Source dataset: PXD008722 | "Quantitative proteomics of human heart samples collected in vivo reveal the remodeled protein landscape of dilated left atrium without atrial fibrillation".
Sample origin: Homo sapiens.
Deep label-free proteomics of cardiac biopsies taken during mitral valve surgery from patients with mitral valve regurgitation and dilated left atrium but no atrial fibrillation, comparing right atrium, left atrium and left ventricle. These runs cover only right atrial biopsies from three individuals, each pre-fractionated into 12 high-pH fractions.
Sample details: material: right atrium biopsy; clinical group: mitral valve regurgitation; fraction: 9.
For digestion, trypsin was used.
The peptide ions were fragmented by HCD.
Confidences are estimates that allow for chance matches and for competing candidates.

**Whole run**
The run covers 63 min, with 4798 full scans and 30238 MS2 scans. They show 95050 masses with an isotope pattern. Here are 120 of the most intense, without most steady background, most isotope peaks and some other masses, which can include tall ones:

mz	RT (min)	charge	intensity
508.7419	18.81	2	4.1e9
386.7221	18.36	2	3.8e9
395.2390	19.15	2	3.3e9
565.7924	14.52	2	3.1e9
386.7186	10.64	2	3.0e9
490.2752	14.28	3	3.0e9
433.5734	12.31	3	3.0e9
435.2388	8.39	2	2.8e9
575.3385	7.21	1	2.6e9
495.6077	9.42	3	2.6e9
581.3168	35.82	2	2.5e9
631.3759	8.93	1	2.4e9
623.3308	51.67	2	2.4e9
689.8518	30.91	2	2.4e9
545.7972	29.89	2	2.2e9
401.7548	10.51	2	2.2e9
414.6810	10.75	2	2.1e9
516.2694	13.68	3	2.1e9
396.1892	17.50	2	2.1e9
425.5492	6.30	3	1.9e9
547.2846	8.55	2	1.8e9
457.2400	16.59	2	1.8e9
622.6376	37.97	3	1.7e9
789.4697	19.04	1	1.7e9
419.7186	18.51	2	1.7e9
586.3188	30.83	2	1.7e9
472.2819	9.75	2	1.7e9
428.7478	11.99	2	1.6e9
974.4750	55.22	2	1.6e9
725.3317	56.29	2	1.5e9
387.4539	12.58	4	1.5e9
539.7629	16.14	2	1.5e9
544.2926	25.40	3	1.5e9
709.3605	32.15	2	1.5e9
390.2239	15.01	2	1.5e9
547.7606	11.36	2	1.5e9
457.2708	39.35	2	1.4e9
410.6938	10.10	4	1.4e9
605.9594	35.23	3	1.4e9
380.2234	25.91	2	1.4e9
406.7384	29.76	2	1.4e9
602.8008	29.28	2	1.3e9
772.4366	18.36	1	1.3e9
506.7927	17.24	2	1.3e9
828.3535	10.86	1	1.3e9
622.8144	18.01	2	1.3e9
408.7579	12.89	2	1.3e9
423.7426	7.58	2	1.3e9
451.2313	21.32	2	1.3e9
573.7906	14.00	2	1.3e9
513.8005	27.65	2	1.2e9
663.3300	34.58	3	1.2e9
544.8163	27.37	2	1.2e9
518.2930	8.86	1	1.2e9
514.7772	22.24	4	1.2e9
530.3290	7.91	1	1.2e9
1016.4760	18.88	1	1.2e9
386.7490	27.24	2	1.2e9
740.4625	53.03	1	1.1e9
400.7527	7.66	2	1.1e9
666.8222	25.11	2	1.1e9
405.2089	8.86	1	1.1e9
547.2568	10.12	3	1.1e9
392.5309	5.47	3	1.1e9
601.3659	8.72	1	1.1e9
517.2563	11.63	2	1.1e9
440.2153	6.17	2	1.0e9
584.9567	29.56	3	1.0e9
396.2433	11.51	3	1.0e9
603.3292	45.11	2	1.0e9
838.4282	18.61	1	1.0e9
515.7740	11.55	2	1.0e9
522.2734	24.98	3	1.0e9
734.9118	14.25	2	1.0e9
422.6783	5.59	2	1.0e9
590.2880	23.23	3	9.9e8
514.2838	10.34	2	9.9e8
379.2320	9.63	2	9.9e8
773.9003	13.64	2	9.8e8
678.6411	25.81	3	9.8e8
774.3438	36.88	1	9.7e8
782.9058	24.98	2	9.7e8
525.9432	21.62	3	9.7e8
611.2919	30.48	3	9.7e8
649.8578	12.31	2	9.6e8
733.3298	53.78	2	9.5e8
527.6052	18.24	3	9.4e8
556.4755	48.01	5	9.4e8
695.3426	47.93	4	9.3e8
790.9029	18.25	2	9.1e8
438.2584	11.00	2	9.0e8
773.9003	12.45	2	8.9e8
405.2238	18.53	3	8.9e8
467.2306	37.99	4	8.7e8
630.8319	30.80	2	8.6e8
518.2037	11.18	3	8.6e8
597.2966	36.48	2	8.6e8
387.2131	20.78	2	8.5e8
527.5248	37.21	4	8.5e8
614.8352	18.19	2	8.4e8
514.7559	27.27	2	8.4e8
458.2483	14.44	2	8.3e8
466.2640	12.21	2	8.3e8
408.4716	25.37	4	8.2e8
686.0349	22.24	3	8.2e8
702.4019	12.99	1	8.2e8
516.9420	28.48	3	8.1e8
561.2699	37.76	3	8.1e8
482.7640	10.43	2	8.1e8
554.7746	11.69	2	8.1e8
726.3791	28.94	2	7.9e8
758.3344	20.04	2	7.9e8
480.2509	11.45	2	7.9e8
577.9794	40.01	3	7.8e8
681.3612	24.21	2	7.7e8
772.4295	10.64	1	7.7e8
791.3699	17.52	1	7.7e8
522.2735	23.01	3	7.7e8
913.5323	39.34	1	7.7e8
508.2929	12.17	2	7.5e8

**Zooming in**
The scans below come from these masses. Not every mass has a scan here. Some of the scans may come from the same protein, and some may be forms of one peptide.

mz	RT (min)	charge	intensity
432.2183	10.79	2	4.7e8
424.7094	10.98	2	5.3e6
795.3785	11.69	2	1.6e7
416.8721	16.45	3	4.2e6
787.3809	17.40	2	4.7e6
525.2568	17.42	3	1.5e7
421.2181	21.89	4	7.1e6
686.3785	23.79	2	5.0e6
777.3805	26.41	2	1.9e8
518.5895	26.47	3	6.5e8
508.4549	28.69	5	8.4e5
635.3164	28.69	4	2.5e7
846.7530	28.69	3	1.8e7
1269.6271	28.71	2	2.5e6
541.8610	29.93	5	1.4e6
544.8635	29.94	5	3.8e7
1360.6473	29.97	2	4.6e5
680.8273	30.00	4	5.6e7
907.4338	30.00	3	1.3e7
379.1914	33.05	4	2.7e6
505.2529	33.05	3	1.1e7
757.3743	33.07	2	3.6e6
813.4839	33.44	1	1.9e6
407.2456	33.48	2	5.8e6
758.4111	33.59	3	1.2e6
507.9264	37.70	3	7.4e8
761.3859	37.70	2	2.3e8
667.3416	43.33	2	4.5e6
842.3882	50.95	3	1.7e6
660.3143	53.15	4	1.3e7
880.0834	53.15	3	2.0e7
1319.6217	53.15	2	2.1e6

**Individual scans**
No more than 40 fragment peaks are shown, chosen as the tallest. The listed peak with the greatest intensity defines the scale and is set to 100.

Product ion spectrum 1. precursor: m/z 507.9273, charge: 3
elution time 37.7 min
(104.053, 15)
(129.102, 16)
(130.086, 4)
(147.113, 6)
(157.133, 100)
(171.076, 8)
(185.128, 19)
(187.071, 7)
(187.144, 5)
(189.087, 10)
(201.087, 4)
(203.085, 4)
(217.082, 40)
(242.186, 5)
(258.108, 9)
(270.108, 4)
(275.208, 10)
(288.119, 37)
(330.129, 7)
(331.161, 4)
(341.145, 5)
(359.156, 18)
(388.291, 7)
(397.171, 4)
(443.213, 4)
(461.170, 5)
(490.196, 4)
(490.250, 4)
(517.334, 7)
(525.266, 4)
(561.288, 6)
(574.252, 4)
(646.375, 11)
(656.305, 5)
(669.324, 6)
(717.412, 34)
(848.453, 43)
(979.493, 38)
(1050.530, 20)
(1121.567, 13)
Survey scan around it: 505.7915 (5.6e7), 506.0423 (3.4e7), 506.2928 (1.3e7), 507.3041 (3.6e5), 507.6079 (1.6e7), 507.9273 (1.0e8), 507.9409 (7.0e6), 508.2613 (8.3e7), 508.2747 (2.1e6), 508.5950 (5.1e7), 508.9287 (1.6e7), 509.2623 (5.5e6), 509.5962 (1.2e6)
First choice: AITDAAMMAEELKK
Conf.: almost certain
Source protein: Myosin-6 (MYH6, P13533) (or a close relative)
Peak annotations:
ion	m/z
imm(M)	104.053
y1-H2O	129.102
y1-NH3	130.086
y1	147.113
a2	157.133
b2	185.128
int. DA	187.071
int. TD-CO	189.087
int. AE	201.087
int. AM	203.085
int. TD	217.082
int. LK	242.186
int. DAA	258.108
int. TDA-H2O	270.108
y2	275.208
int. TDA	288.119
int. AEE	330.129
int. TDAA	359.156
y3	388.291
int. AEEL	443.213
int. MAEE	461.170
y8++	490.250
y4	517.334
b6-H2O	525.266
y10++	561.288
y5	646.375
b7-H2O	656.305
y12++	669.324
y6	717.412
y7	848.453
y8	979.493
y9	1050.530
y10	1121.567

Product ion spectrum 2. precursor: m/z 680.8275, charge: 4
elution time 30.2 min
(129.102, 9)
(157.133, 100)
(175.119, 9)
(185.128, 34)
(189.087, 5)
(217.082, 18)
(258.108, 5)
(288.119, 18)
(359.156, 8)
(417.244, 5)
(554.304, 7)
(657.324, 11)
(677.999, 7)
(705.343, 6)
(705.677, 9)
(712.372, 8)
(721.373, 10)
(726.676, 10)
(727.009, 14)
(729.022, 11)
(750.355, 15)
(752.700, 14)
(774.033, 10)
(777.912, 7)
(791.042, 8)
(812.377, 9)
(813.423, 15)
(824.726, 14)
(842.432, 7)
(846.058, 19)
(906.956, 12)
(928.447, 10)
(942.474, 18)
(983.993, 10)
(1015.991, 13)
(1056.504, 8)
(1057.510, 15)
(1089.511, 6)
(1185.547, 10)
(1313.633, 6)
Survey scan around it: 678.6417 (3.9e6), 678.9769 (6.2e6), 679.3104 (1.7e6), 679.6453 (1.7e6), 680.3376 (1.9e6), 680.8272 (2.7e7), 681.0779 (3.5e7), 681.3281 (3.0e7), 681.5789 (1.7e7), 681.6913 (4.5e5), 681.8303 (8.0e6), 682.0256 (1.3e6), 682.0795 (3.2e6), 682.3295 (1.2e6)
First choice: AITDAAM(+15.99)M(+15.99)AEELKKEQDTSAHLER
Conf.: almost certain
Source protein: Myosin-6 (MYH6, P13533) (or a close relative)
Peak annotations:
ion	m/z
a2	157.133
y1	175.119
b2	185.128
int. TS	189.087
int. TD	217.082
int. EQ	258.108
int. TDA	288.119
int. TDAA	359.156
y3	417.244
y4	554.304
y11++	657.324
y6	712.372
y12++	721.373
y18+++	726.676
y18+++ isotope	727.009
y19+++	750.355
y20+++	774.033
y13++	777.912
y21+++	812.377
y7	813.423
y14++	842.432
y22+++	846.058
y15++	906.956
y8	928.447
y16++	942.474
y17-CH4SO++	983.993
y17++	1015.991
y9	1056.504
y18-CH4SO++	1057.510
y18++	1089.511
y10	1185.547
y11	1313.633

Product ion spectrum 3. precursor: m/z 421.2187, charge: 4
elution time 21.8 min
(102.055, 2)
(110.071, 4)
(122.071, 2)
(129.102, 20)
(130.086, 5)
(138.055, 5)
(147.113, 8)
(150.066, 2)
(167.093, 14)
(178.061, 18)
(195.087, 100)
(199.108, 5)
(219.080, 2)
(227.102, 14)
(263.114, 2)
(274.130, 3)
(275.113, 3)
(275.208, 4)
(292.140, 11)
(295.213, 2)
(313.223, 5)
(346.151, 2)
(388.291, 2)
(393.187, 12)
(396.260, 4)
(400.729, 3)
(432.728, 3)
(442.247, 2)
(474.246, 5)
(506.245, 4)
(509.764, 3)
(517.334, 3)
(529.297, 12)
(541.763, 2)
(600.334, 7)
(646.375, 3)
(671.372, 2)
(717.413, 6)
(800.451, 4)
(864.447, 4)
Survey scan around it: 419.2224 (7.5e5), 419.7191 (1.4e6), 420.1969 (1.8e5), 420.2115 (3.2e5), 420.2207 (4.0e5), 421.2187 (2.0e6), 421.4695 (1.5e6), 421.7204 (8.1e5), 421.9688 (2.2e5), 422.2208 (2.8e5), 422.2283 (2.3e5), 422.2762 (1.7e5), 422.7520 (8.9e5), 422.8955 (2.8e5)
Against scan 1, the neutral mass is about 160.09 Da heavier. Recurring here: scan 1's y1, y2, y3, y4, y5 and y6.
First choice: KAITDAAM(+15.99)M(+15.99)AEELKK
Conf.: almost certain
Source protein: Myosin-6 (MYH6, P13533) (or a close relative)
Peak annotations:
ion	m/z
imm(E)	102.055
y1-H2O	129.102
y1-NH3	130.086
y1	147.113
y2	275.208
b3-H2O	295.213
b3	313.223
y3	388.291
b4-H2O	396.260
y7-CH4SO++	400.729
y7++	432.728
y8-CH4SO++	474.246
y8++	506.245
y9-CH4SO++	509.764
y4	517.334
b5	529.297
y9++	541.763
b6	600.334
y5	646.375
b7	671.372
y6	717.413
y7-CH4SO	800.451
y7	864.447

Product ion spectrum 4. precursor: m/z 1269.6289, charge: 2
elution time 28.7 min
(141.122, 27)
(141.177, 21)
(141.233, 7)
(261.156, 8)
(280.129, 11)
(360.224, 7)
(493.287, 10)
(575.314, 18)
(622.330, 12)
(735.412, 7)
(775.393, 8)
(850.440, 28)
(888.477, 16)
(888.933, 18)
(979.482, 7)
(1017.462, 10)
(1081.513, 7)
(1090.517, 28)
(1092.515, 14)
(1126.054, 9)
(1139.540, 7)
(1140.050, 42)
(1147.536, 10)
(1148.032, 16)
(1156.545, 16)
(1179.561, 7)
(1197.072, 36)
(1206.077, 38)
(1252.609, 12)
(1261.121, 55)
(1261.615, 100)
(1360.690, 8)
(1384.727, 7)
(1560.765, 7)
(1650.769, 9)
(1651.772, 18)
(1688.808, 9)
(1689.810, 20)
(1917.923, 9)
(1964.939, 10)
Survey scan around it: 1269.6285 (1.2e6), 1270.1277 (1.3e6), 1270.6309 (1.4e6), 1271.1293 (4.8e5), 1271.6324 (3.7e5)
First choice: KVQHELDEAEERADIAESQVNK
Conf.: almost certain
Source protein: Myosin-6 (MYH6, P13533) (or a close relative)
Peak annotations:
ion	m/z
y2	261.156
y3	360.224
b4	493.287
y5	575.314
b5	622.330
b6	735.412
y7	775.393
b7	850.440
y8	888.477
b8	979.482
b20++	1139.540
y20-NH3++	1147.536
y20-NH3++ isotope	1148.032
b10	1179.561
y21-NH3++	1197.072
p-NH3++	1261.121
p-NH3++ isotope	1261.615
b14	1650.769
y15	1688.808

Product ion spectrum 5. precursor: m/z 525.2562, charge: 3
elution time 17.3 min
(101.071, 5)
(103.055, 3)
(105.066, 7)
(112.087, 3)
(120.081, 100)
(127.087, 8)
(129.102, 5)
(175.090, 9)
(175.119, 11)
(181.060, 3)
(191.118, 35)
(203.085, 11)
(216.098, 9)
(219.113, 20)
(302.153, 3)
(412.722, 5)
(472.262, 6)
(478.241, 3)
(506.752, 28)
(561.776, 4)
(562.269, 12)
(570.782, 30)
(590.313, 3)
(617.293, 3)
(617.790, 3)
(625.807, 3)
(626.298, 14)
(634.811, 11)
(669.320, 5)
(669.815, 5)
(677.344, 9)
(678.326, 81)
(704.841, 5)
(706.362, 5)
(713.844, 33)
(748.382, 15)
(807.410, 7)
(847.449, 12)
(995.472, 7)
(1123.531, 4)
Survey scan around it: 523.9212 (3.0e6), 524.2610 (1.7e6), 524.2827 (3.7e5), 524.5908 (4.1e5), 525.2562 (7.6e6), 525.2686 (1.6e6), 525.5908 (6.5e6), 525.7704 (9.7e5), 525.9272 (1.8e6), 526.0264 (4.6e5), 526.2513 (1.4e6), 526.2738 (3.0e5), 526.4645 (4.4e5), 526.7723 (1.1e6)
First choice: FASQQGMTAYGTRR
Conf.: almost certain
Source protein: Calponin-1 (CNN1, P51911)
Peak annotations:
ion	m/z
imm(Q)	101.071
imm(R-NH3)	112.087
imm(F)	120.081
y1	175.119
a2	191.118
int. SQ	216.098
b2	219.113
y7++	412.722
y4-NH3	472.262
y8++	478.241
y9++	506.752
y10-H2O++	561.776
y10++	570.782
y11-H2O++	625.807
y11-NH3++	626.298
y11++	634.811
y12-H2O++	669.320
y12-NH3++	669.815
y12++	678.326
y13-H2O++	704.841
y6-NH3	706.362
y13++	713.844
y7-NH3	807.410
y9-NH3	995.472
y10-NH3	1123.531

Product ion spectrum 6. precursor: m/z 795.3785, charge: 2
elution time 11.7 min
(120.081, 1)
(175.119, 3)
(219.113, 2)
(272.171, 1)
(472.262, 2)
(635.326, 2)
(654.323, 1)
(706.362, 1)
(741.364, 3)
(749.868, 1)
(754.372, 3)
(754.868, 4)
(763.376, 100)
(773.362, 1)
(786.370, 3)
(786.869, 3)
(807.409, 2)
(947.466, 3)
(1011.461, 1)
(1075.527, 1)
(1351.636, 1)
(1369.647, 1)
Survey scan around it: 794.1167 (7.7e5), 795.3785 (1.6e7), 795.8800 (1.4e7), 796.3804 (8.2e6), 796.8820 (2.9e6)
First choice: FASQQGM(+15.99)TAYGTRR
Conf.: about even
Source protein: Calponin-1 (CNN1, P51911), if the peptide is right
Peak annotations:
ion	m/z
imm(F)	120.081
y1	175.119
b2	219.113
y4-NH3	472.262
y5-NH3	635.326
y6-NH3	706.362
p-CH4SO++	763.376
p-H2O++	786.370
p-NH3++	786.869
y7-NH3	807.409
y9-NH3	1011.461
b13-CH4SO	1351.636

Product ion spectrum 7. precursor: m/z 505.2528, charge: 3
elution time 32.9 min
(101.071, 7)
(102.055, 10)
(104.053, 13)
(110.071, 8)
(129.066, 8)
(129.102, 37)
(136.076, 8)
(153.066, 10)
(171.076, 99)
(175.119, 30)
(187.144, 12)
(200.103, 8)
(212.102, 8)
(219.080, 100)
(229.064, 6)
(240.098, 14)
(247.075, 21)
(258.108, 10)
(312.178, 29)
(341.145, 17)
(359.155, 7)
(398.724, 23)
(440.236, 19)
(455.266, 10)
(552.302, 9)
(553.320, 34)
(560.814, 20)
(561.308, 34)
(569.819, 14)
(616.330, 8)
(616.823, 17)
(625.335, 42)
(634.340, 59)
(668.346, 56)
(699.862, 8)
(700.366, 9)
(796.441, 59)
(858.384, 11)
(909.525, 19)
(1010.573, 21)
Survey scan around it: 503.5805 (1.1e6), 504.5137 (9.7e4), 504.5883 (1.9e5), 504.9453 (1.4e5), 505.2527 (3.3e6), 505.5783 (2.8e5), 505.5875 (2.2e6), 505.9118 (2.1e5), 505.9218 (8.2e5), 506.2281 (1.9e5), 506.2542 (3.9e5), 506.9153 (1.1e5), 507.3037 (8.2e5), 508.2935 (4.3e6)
First choice: N(+0.98)MEQTIKDLQHR
Conf.: almost certain
Source protein: Myosin-6 (MYH6, P13533) (or a close relative)
Peak annotations:
ion	m/z
imm(Q)	101.071
imm(E)	102.055
imm(M)	104.053
imm(H)	110.071
y1	175.119
a2	219.080
b2-H2O	229.064
int. EQ-H2O	240.098
b2	247.075
int. EQ	258.108
y2	312.178
int. EQT-H2O	341.145
int. EQT	359.155
y6++	398.724
y3	440.236
y7++	455.266
y4	553.320
y9-H2O++	560.814
y9-NH3++	561.308
y9++	569.819
y10-H2O++	625.335
y10++	634.340
y5	668.346
y11++	699.862
y11++ isotope	700.366
y6	796.441
y7	909.525
y8	1010.573

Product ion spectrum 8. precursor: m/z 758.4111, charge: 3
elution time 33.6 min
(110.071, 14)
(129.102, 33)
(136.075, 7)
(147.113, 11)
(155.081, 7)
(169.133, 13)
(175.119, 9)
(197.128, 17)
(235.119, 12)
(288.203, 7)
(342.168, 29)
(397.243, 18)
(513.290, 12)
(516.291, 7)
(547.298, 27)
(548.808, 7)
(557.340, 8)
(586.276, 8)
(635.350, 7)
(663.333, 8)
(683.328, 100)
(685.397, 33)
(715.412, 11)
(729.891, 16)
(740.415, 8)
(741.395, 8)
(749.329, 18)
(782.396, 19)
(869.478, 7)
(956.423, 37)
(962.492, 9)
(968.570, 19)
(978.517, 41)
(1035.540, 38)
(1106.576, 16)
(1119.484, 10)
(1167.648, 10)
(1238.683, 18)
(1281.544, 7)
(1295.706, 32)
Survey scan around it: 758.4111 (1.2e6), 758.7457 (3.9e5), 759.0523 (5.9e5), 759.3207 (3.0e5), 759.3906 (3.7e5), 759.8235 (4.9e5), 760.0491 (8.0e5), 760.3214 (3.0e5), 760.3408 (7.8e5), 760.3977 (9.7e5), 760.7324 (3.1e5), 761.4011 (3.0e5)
First choice: TRTVVQPSVGAAAGPVVPPC(+57.02)PGR
Conf.: almost certain
Source protein: Alpha-2-HS-glycoprotein (AHSG, P02765)
Peak annotations:
ion	m/z
int. GP	155.081
int. PV-CO	169.133
y1	175.119
int. PV	197.128
y6++	342.168
b10++	513.290
b11++	548.808
b5	557.340
y5	586.276
y6	683.328
b6	685.397
y7	782.396
b8	869.478
y9	978.517
y10	1035.540
y11	1106.576
b12	1167.648
b13	1238.683
b14	1295.706

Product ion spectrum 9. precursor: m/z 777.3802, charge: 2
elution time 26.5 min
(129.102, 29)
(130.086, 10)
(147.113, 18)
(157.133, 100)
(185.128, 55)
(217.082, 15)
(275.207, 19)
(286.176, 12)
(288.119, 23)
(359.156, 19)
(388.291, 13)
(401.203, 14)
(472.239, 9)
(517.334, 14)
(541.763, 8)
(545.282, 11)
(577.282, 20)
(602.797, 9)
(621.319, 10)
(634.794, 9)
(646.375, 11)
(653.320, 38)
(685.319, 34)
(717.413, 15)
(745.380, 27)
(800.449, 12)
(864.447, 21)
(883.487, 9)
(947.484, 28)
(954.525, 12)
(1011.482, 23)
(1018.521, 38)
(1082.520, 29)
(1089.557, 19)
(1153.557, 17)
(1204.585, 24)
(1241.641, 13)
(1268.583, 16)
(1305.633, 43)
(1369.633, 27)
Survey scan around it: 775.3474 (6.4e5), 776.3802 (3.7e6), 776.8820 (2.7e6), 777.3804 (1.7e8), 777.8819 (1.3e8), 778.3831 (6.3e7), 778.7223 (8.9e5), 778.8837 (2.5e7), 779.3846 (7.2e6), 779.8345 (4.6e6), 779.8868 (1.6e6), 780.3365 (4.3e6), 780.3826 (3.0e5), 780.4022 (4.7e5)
Relative to scan 1, the neutral mass is about 31.99 Da heavier. The peaks in common include that scan's b2, y1, y2, y3, y4, y5 and y6. Moved by the same mass, divided by the ion's charge: scan 1's y8 to 1011.482, y9 to 1082.520, y10 to 1153.557, y10++ to 577.282, y12++ to 685.319.
First choice: AITDAAM(+15.99)M(+15.99)AEELKK
Conf.: almost certain
Source protein: Myosin-6 (MYH6, P13533) (or a close relative)
Peak annotations:
ion	m/z
y1-H2O	129.102
y1-NH3	130.086
y1	147.113
a2	157.133
b2	185.128
int. TD	217.082
y2	275.207
b3	286.176
int. TDA	288.119
int. TDAA	359.156
y3	388.291
b4	401.203
b5	472.239
y4	517.334
y9++	541.763
y10-CH4SO++	545.282
y10++	577.282
y11-CH4SO++	602.797
y11++	634.794
y5	646.375
y12-CH4SO++	653.320
y12++	685.319
y6	717.413
p-CH4SO++	745.380
y7-CH4SO	800.449
y7	864.447
y8-CH4SO	947.484
y8	1011.482
y9-CH4SO	1018.521
y9	1082.520
y10-CH4SO	1089.557
y10	1153.557
y11-CH4SO	1204.585
y11	1268.583
y12-CH4SO	1305.633
y12	1369.633

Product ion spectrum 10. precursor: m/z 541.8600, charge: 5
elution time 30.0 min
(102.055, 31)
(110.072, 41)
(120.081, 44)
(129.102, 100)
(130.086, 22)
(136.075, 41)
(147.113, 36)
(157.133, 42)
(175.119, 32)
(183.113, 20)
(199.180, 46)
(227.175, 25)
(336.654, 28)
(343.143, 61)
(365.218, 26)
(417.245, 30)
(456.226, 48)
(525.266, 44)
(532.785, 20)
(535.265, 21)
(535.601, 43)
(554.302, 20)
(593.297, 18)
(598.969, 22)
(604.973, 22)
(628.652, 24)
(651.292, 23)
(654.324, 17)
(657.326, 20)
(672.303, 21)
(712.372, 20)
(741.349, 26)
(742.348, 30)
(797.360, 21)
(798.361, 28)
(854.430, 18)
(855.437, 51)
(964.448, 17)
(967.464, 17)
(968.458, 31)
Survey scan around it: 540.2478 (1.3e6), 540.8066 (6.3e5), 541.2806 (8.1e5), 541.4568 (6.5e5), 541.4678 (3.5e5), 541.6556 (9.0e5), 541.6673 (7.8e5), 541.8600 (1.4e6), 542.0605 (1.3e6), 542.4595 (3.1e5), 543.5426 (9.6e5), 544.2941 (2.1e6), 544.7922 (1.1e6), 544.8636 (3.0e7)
First choice: AITDAAM(+15.99)MAEELKKEQ(+0.98)DTSAHLER
Conf.: less likely
Other possibilities: AITDAAM(+15.99)MAEELKKEQDTSAHLER at M+1, less likely; AITDAAMM(+15.99)AEELKKEQ(+0.98)DTSAHLER, less likely
Source protein: Myosin-6 (MYH6, P13533) (or a close relative), if the peptide is right
Peak annotations for the first candidate:
ion	m/z
imm(E)	102.055
imm(H)	110.072
a2	157.133
y1	175.119
y3	417.245
b6-H2O	525.266
y4	554.302
b7-H2O	672.303
y6	712.372

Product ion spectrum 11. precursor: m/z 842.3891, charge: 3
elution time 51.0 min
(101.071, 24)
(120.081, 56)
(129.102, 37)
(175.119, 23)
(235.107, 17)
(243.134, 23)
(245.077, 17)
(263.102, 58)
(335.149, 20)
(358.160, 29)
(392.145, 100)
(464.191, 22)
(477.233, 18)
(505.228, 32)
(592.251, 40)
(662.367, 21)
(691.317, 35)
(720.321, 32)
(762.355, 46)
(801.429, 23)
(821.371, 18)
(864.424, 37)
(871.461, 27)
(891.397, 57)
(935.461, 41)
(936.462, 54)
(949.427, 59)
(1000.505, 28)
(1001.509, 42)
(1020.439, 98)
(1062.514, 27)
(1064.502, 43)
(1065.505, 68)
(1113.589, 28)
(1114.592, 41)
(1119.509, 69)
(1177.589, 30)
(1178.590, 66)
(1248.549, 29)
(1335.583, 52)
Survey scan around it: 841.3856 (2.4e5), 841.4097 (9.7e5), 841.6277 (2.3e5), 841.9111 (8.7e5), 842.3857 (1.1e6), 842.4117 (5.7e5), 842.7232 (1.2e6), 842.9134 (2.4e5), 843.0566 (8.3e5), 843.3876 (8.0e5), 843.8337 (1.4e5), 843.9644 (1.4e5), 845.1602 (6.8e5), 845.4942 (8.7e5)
First choice: KM(+15.99)ESDLTQLQSEVEEAVQEC(+57.02)R
Conf.: almost certain
Source protein: Myosin-6 (MYH6, P13533)
Peak annotations:
ion	m/z
imm(Q)	101.071
y1	175.119
y2	335.149
int. EVE	358.160
y3	464.191
y4	592.251
y5	691.317
b6	720.321
y6	762.355
b7	821.371
y7	891.397
b8	949.427
y8	1020.439
b9	1062.514
y9	1119.509
y10	1248.549
y11	1335.583
Likely also present: FDEILEASDGIM(+15.99)VAR (2+), giving b2 263.102, b3 392.145, b4 505.228, y6 662.367, y8 864.424, y9 935.461, y10 1064.502, y11 1177.589

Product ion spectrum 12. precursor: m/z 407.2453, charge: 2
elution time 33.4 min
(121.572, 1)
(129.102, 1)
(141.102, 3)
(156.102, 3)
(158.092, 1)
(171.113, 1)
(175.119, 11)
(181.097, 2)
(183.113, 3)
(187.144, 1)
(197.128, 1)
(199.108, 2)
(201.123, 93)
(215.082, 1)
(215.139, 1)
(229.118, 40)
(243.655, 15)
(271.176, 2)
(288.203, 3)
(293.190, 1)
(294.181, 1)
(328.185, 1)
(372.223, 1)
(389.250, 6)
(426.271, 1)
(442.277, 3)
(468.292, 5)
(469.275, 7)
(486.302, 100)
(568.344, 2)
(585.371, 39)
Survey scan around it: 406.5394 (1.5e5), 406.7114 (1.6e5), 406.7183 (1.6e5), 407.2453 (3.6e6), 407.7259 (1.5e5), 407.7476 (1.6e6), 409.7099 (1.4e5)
First choice: DIVPTLR
Conf.: almost certain
Source protein: 2-hydroxyacyl-CoA lyase 2 (ILVBL, A1L0T0)
Peak annotations:
ion	m/z
y1-NH3	158.092
int. PT-CO	171.113
y1	175.119
int. PT-H2O	181.097
int. TL-CO	187.144
int. VP	197.128
int. PT	199.108
a2	201.123
int. TL	215.139
b2	229.118
y4++	243.655
y2-NH3	271.176
y2	288.203
y5++	293.190
b3	328.185
y3-NH3	372.223
y3	389.250
y4-H2O	468.292
y4-NH3	469.275
y4	486.302
y5-NH3	568.344
y5	585.371

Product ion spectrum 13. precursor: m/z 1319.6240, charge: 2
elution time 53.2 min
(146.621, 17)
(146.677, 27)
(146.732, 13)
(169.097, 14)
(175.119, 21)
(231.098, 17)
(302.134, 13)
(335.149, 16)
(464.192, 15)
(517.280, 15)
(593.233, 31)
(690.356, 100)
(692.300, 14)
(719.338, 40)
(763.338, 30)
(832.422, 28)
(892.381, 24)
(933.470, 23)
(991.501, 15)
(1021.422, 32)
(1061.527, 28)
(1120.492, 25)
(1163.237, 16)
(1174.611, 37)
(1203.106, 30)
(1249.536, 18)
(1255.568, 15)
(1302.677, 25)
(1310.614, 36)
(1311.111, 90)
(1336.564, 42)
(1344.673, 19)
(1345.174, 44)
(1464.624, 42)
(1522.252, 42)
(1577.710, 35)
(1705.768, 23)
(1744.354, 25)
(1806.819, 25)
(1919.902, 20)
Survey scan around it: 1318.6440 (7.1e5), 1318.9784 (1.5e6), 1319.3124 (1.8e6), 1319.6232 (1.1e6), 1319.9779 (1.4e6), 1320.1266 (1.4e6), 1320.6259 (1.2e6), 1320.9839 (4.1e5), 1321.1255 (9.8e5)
Against scan 11, this peptide measures about 113.09 Da heavier. Recurring here: scan 11's y1, y2 and y3.
First choice: KKMESDLTQLQSEVEEAVQ(+0.98)EC(+57.02)R
Conf.: almost certain
Source protein: Myosin-6 (MYH6, P13533)
Peak annotations:
ion	m/z
y1	175.119
y2	335.149
y3	464.192
b4	517.280
y4	593.233
y5	692.300
b6	719.338
y6	763.338
b7	832.422
y7	892.381
b8	933.470
y8	1021.422
b9	1061.527
y9	1120.492
b10	1174.611
y10	1249.536
y21++	1255.568
b11	1302.677
p-H2O++	1310.614
p-NH3++	1311.111
y11	1336.564
y12	1464.624
y13	1577.710
y14	1705.768
y15	1806.819
y16	1919.902

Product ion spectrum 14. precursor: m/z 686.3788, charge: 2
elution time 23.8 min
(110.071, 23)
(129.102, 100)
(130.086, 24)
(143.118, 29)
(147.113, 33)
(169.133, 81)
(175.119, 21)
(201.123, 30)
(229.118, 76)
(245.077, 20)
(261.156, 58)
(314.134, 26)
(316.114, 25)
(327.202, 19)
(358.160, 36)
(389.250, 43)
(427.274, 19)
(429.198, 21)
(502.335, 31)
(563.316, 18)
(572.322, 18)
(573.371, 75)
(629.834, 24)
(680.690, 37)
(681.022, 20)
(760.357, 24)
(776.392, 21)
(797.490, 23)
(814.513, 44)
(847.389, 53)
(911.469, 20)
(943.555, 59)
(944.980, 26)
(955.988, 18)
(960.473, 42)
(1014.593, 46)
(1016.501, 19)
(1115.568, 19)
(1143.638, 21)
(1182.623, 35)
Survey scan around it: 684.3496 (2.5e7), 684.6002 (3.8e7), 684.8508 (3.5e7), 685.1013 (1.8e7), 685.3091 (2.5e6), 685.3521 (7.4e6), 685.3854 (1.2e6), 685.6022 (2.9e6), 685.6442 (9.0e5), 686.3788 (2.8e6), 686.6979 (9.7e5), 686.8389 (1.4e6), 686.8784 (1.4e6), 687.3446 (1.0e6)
First choice: LDEAEQLALKGGK
Conf.: about even
Other possibilities: LDEAEQIALKGGK, about even
Source protein: Myosin-6 (MYH6, P13533) (or a close relative)
Peak annotations for the first candidate:
ion	m/z
y1-H2O	129.102
y1-NH3	130.086
y1	147.113
a2	201.123
b2	229.118
int. DE	245.077
y3	261.156
int. DEA	316.114
b3	358.160
y4	389.250
b4	429.198
y5	502.335
y11-H2O++	563.316
y11++	572.322
y6	573.371
y12++	629.834
y8-NH3	797.490
y8	814.513
y9	943.555
y10	1014.593
y11	1143.638

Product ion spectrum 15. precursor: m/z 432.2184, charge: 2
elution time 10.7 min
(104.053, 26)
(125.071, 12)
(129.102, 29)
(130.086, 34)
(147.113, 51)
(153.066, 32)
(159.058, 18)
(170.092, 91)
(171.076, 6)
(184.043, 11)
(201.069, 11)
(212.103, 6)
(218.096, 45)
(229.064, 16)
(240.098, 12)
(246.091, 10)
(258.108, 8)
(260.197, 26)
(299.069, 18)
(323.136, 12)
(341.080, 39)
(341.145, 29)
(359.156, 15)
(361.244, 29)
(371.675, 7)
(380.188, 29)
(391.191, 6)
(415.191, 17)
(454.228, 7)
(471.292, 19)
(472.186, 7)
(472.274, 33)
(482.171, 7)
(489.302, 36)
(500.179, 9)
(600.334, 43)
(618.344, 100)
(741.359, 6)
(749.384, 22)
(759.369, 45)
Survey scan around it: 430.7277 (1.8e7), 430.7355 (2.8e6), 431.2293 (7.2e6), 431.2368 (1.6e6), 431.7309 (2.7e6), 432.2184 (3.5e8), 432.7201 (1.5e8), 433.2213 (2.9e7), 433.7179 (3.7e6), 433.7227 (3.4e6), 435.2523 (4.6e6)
First choice: NMEQTIK
Conf.: almost certain
Source protein: Myosin-6 (MYH6, P13533) (or a close relative)
Peak annotations:
ion	m/z
imm(M)	104.053
y1-H2O	129.102
y1-NH3	130.086
y1	147.113
a2	218.096
b2-NH3	229.064
int. EQ-H2O	240.098
b2	246.091
int. EQ	258.108
y2	260.197
int. EQT-H2O	341.145
int. EQT	359.156
y3	361.244
y4-H2O	471.292
y4-NH3	472.274
y4	489.302
y5-H2O	600.334
y5	618.344
y6	749.384

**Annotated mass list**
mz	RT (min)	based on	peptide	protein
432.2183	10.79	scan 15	NMEQTIK	MYH6 (or a close relative)
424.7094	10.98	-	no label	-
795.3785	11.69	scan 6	FASQQGM(+15.99)TAYGTRR (uncertain)	CNN1, if the peptide is right
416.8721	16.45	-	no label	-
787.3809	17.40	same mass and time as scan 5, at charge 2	FASQQGMTAYGTRR	CNN1
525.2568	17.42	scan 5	FASQQGMTAYGTRR	CNN1
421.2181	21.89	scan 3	KAITDAAM(+15.99)M(+15.99)AEELKK	MYH6 (or a close relative)
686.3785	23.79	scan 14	LDEAEQLALKGGK (I or L uncertain)	MYH6 (or a close relative)
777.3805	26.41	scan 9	AITDAAM(+15.99)M(+15.99)AEELKK	MYH6 (or a close relative)
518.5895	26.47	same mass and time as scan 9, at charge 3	AITDAAM(+15.99)M(+15.99)AEELKK	MYH6 (or a close relative)
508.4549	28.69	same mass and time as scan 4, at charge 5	KVQHELDEAEERADIAESQVNK	MYH6 (or a close relative)
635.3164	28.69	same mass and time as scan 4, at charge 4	KVQHELDEAEERADIAESQVNK	MYH6 (or a close relative)
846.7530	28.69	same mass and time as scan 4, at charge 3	KVQHELDEAEERADIAESQVNK	MYH6 (or a close relative)
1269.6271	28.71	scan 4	KVQHELDEAEERADIAESQVNK	MYH6 (or a close relative)
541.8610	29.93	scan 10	AITDAAM(+15.99)MAEELKKEQ(+0.98)DTSAHLER (only a guess)	MYH6 (or a close relative), if the peptide is right
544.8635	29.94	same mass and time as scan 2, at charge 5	AITDAAM(+15.99)M(+15.99)AEELKKEQDTSAHLER	MYH6 (or a close relative)
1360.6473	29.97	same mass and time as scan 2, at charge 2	AITDAAM(+15.99)M(+15.99)AEELKKEQDTSAHLER	MYH6 (or a close relative)
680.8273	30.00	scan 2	AITDAAM(+15.99)M(+15.99)AEELKKEQDTSAHLER	MYH6 (or a close relative)
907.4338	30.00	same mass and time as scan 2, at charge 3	AITDAAM(+15.99)M(+15.99)AEELKKEQDTSAHLER	MYH6 (or a close relative)
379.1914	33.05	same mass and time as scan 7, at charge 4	N(+0.98)MEQTIKDLQHR	MYH6 (or a close relative)
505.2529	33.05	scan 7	N(+0.98)MEQTIKDLQHR	MYH6 (or a close relative)
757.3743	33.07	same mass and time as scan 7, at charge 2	N(+0.98)MEQTIKDLQHR	MYH6 (or a close relative)
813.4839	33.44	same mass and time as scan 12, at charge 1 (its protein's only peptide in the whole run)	DIVPTLR	ILVBL (rests on one peptide)
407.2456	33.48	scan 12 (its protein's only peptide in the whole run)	DIVPTLR	ILVBL (rests on one peptide)
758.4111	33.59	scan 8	TRTVVQPSVGAAAGPVVPPC(+57.02)PGR	AHSG
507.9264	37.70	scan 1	AITDAAMMAEELKK	MYH6 (or a close relative)
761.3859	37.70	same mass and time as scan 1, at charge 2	AITDAAMMAEELKK	MYH6 (or a close relative)
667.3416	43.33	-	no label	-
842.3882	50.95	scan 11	KM(+15.99)ESDLTQLQSEVEEAVQEC(+57.02)R	MYH6
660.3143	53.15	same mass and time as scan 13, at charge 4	KKMESDLTQLQSEVEEAVQ(+0.98)EC(+57.02)R	MYH6
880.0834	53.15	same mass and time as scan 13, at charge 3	KKMESDLTQLQSEVEEAVQ(+0.98)EC(+57.02)R	MYH6
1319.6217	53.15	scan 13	KKMESDLTQLQSEVEEAVQ(+0.98)EC(+57.02)R	MYH6

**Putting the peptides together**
- Scans 1, 2, 3, 4, 7, 9, 11, 13, 14 and 15: 9 peptides of Myosin-6 (MYH6, P13533). These scans cover residues 1730-1751, 1759-1783, 1787-1811 and 1900-1921 of its 1939 residues. 7 of the peptides could also come from a close relative. Scan 10 may belong here too.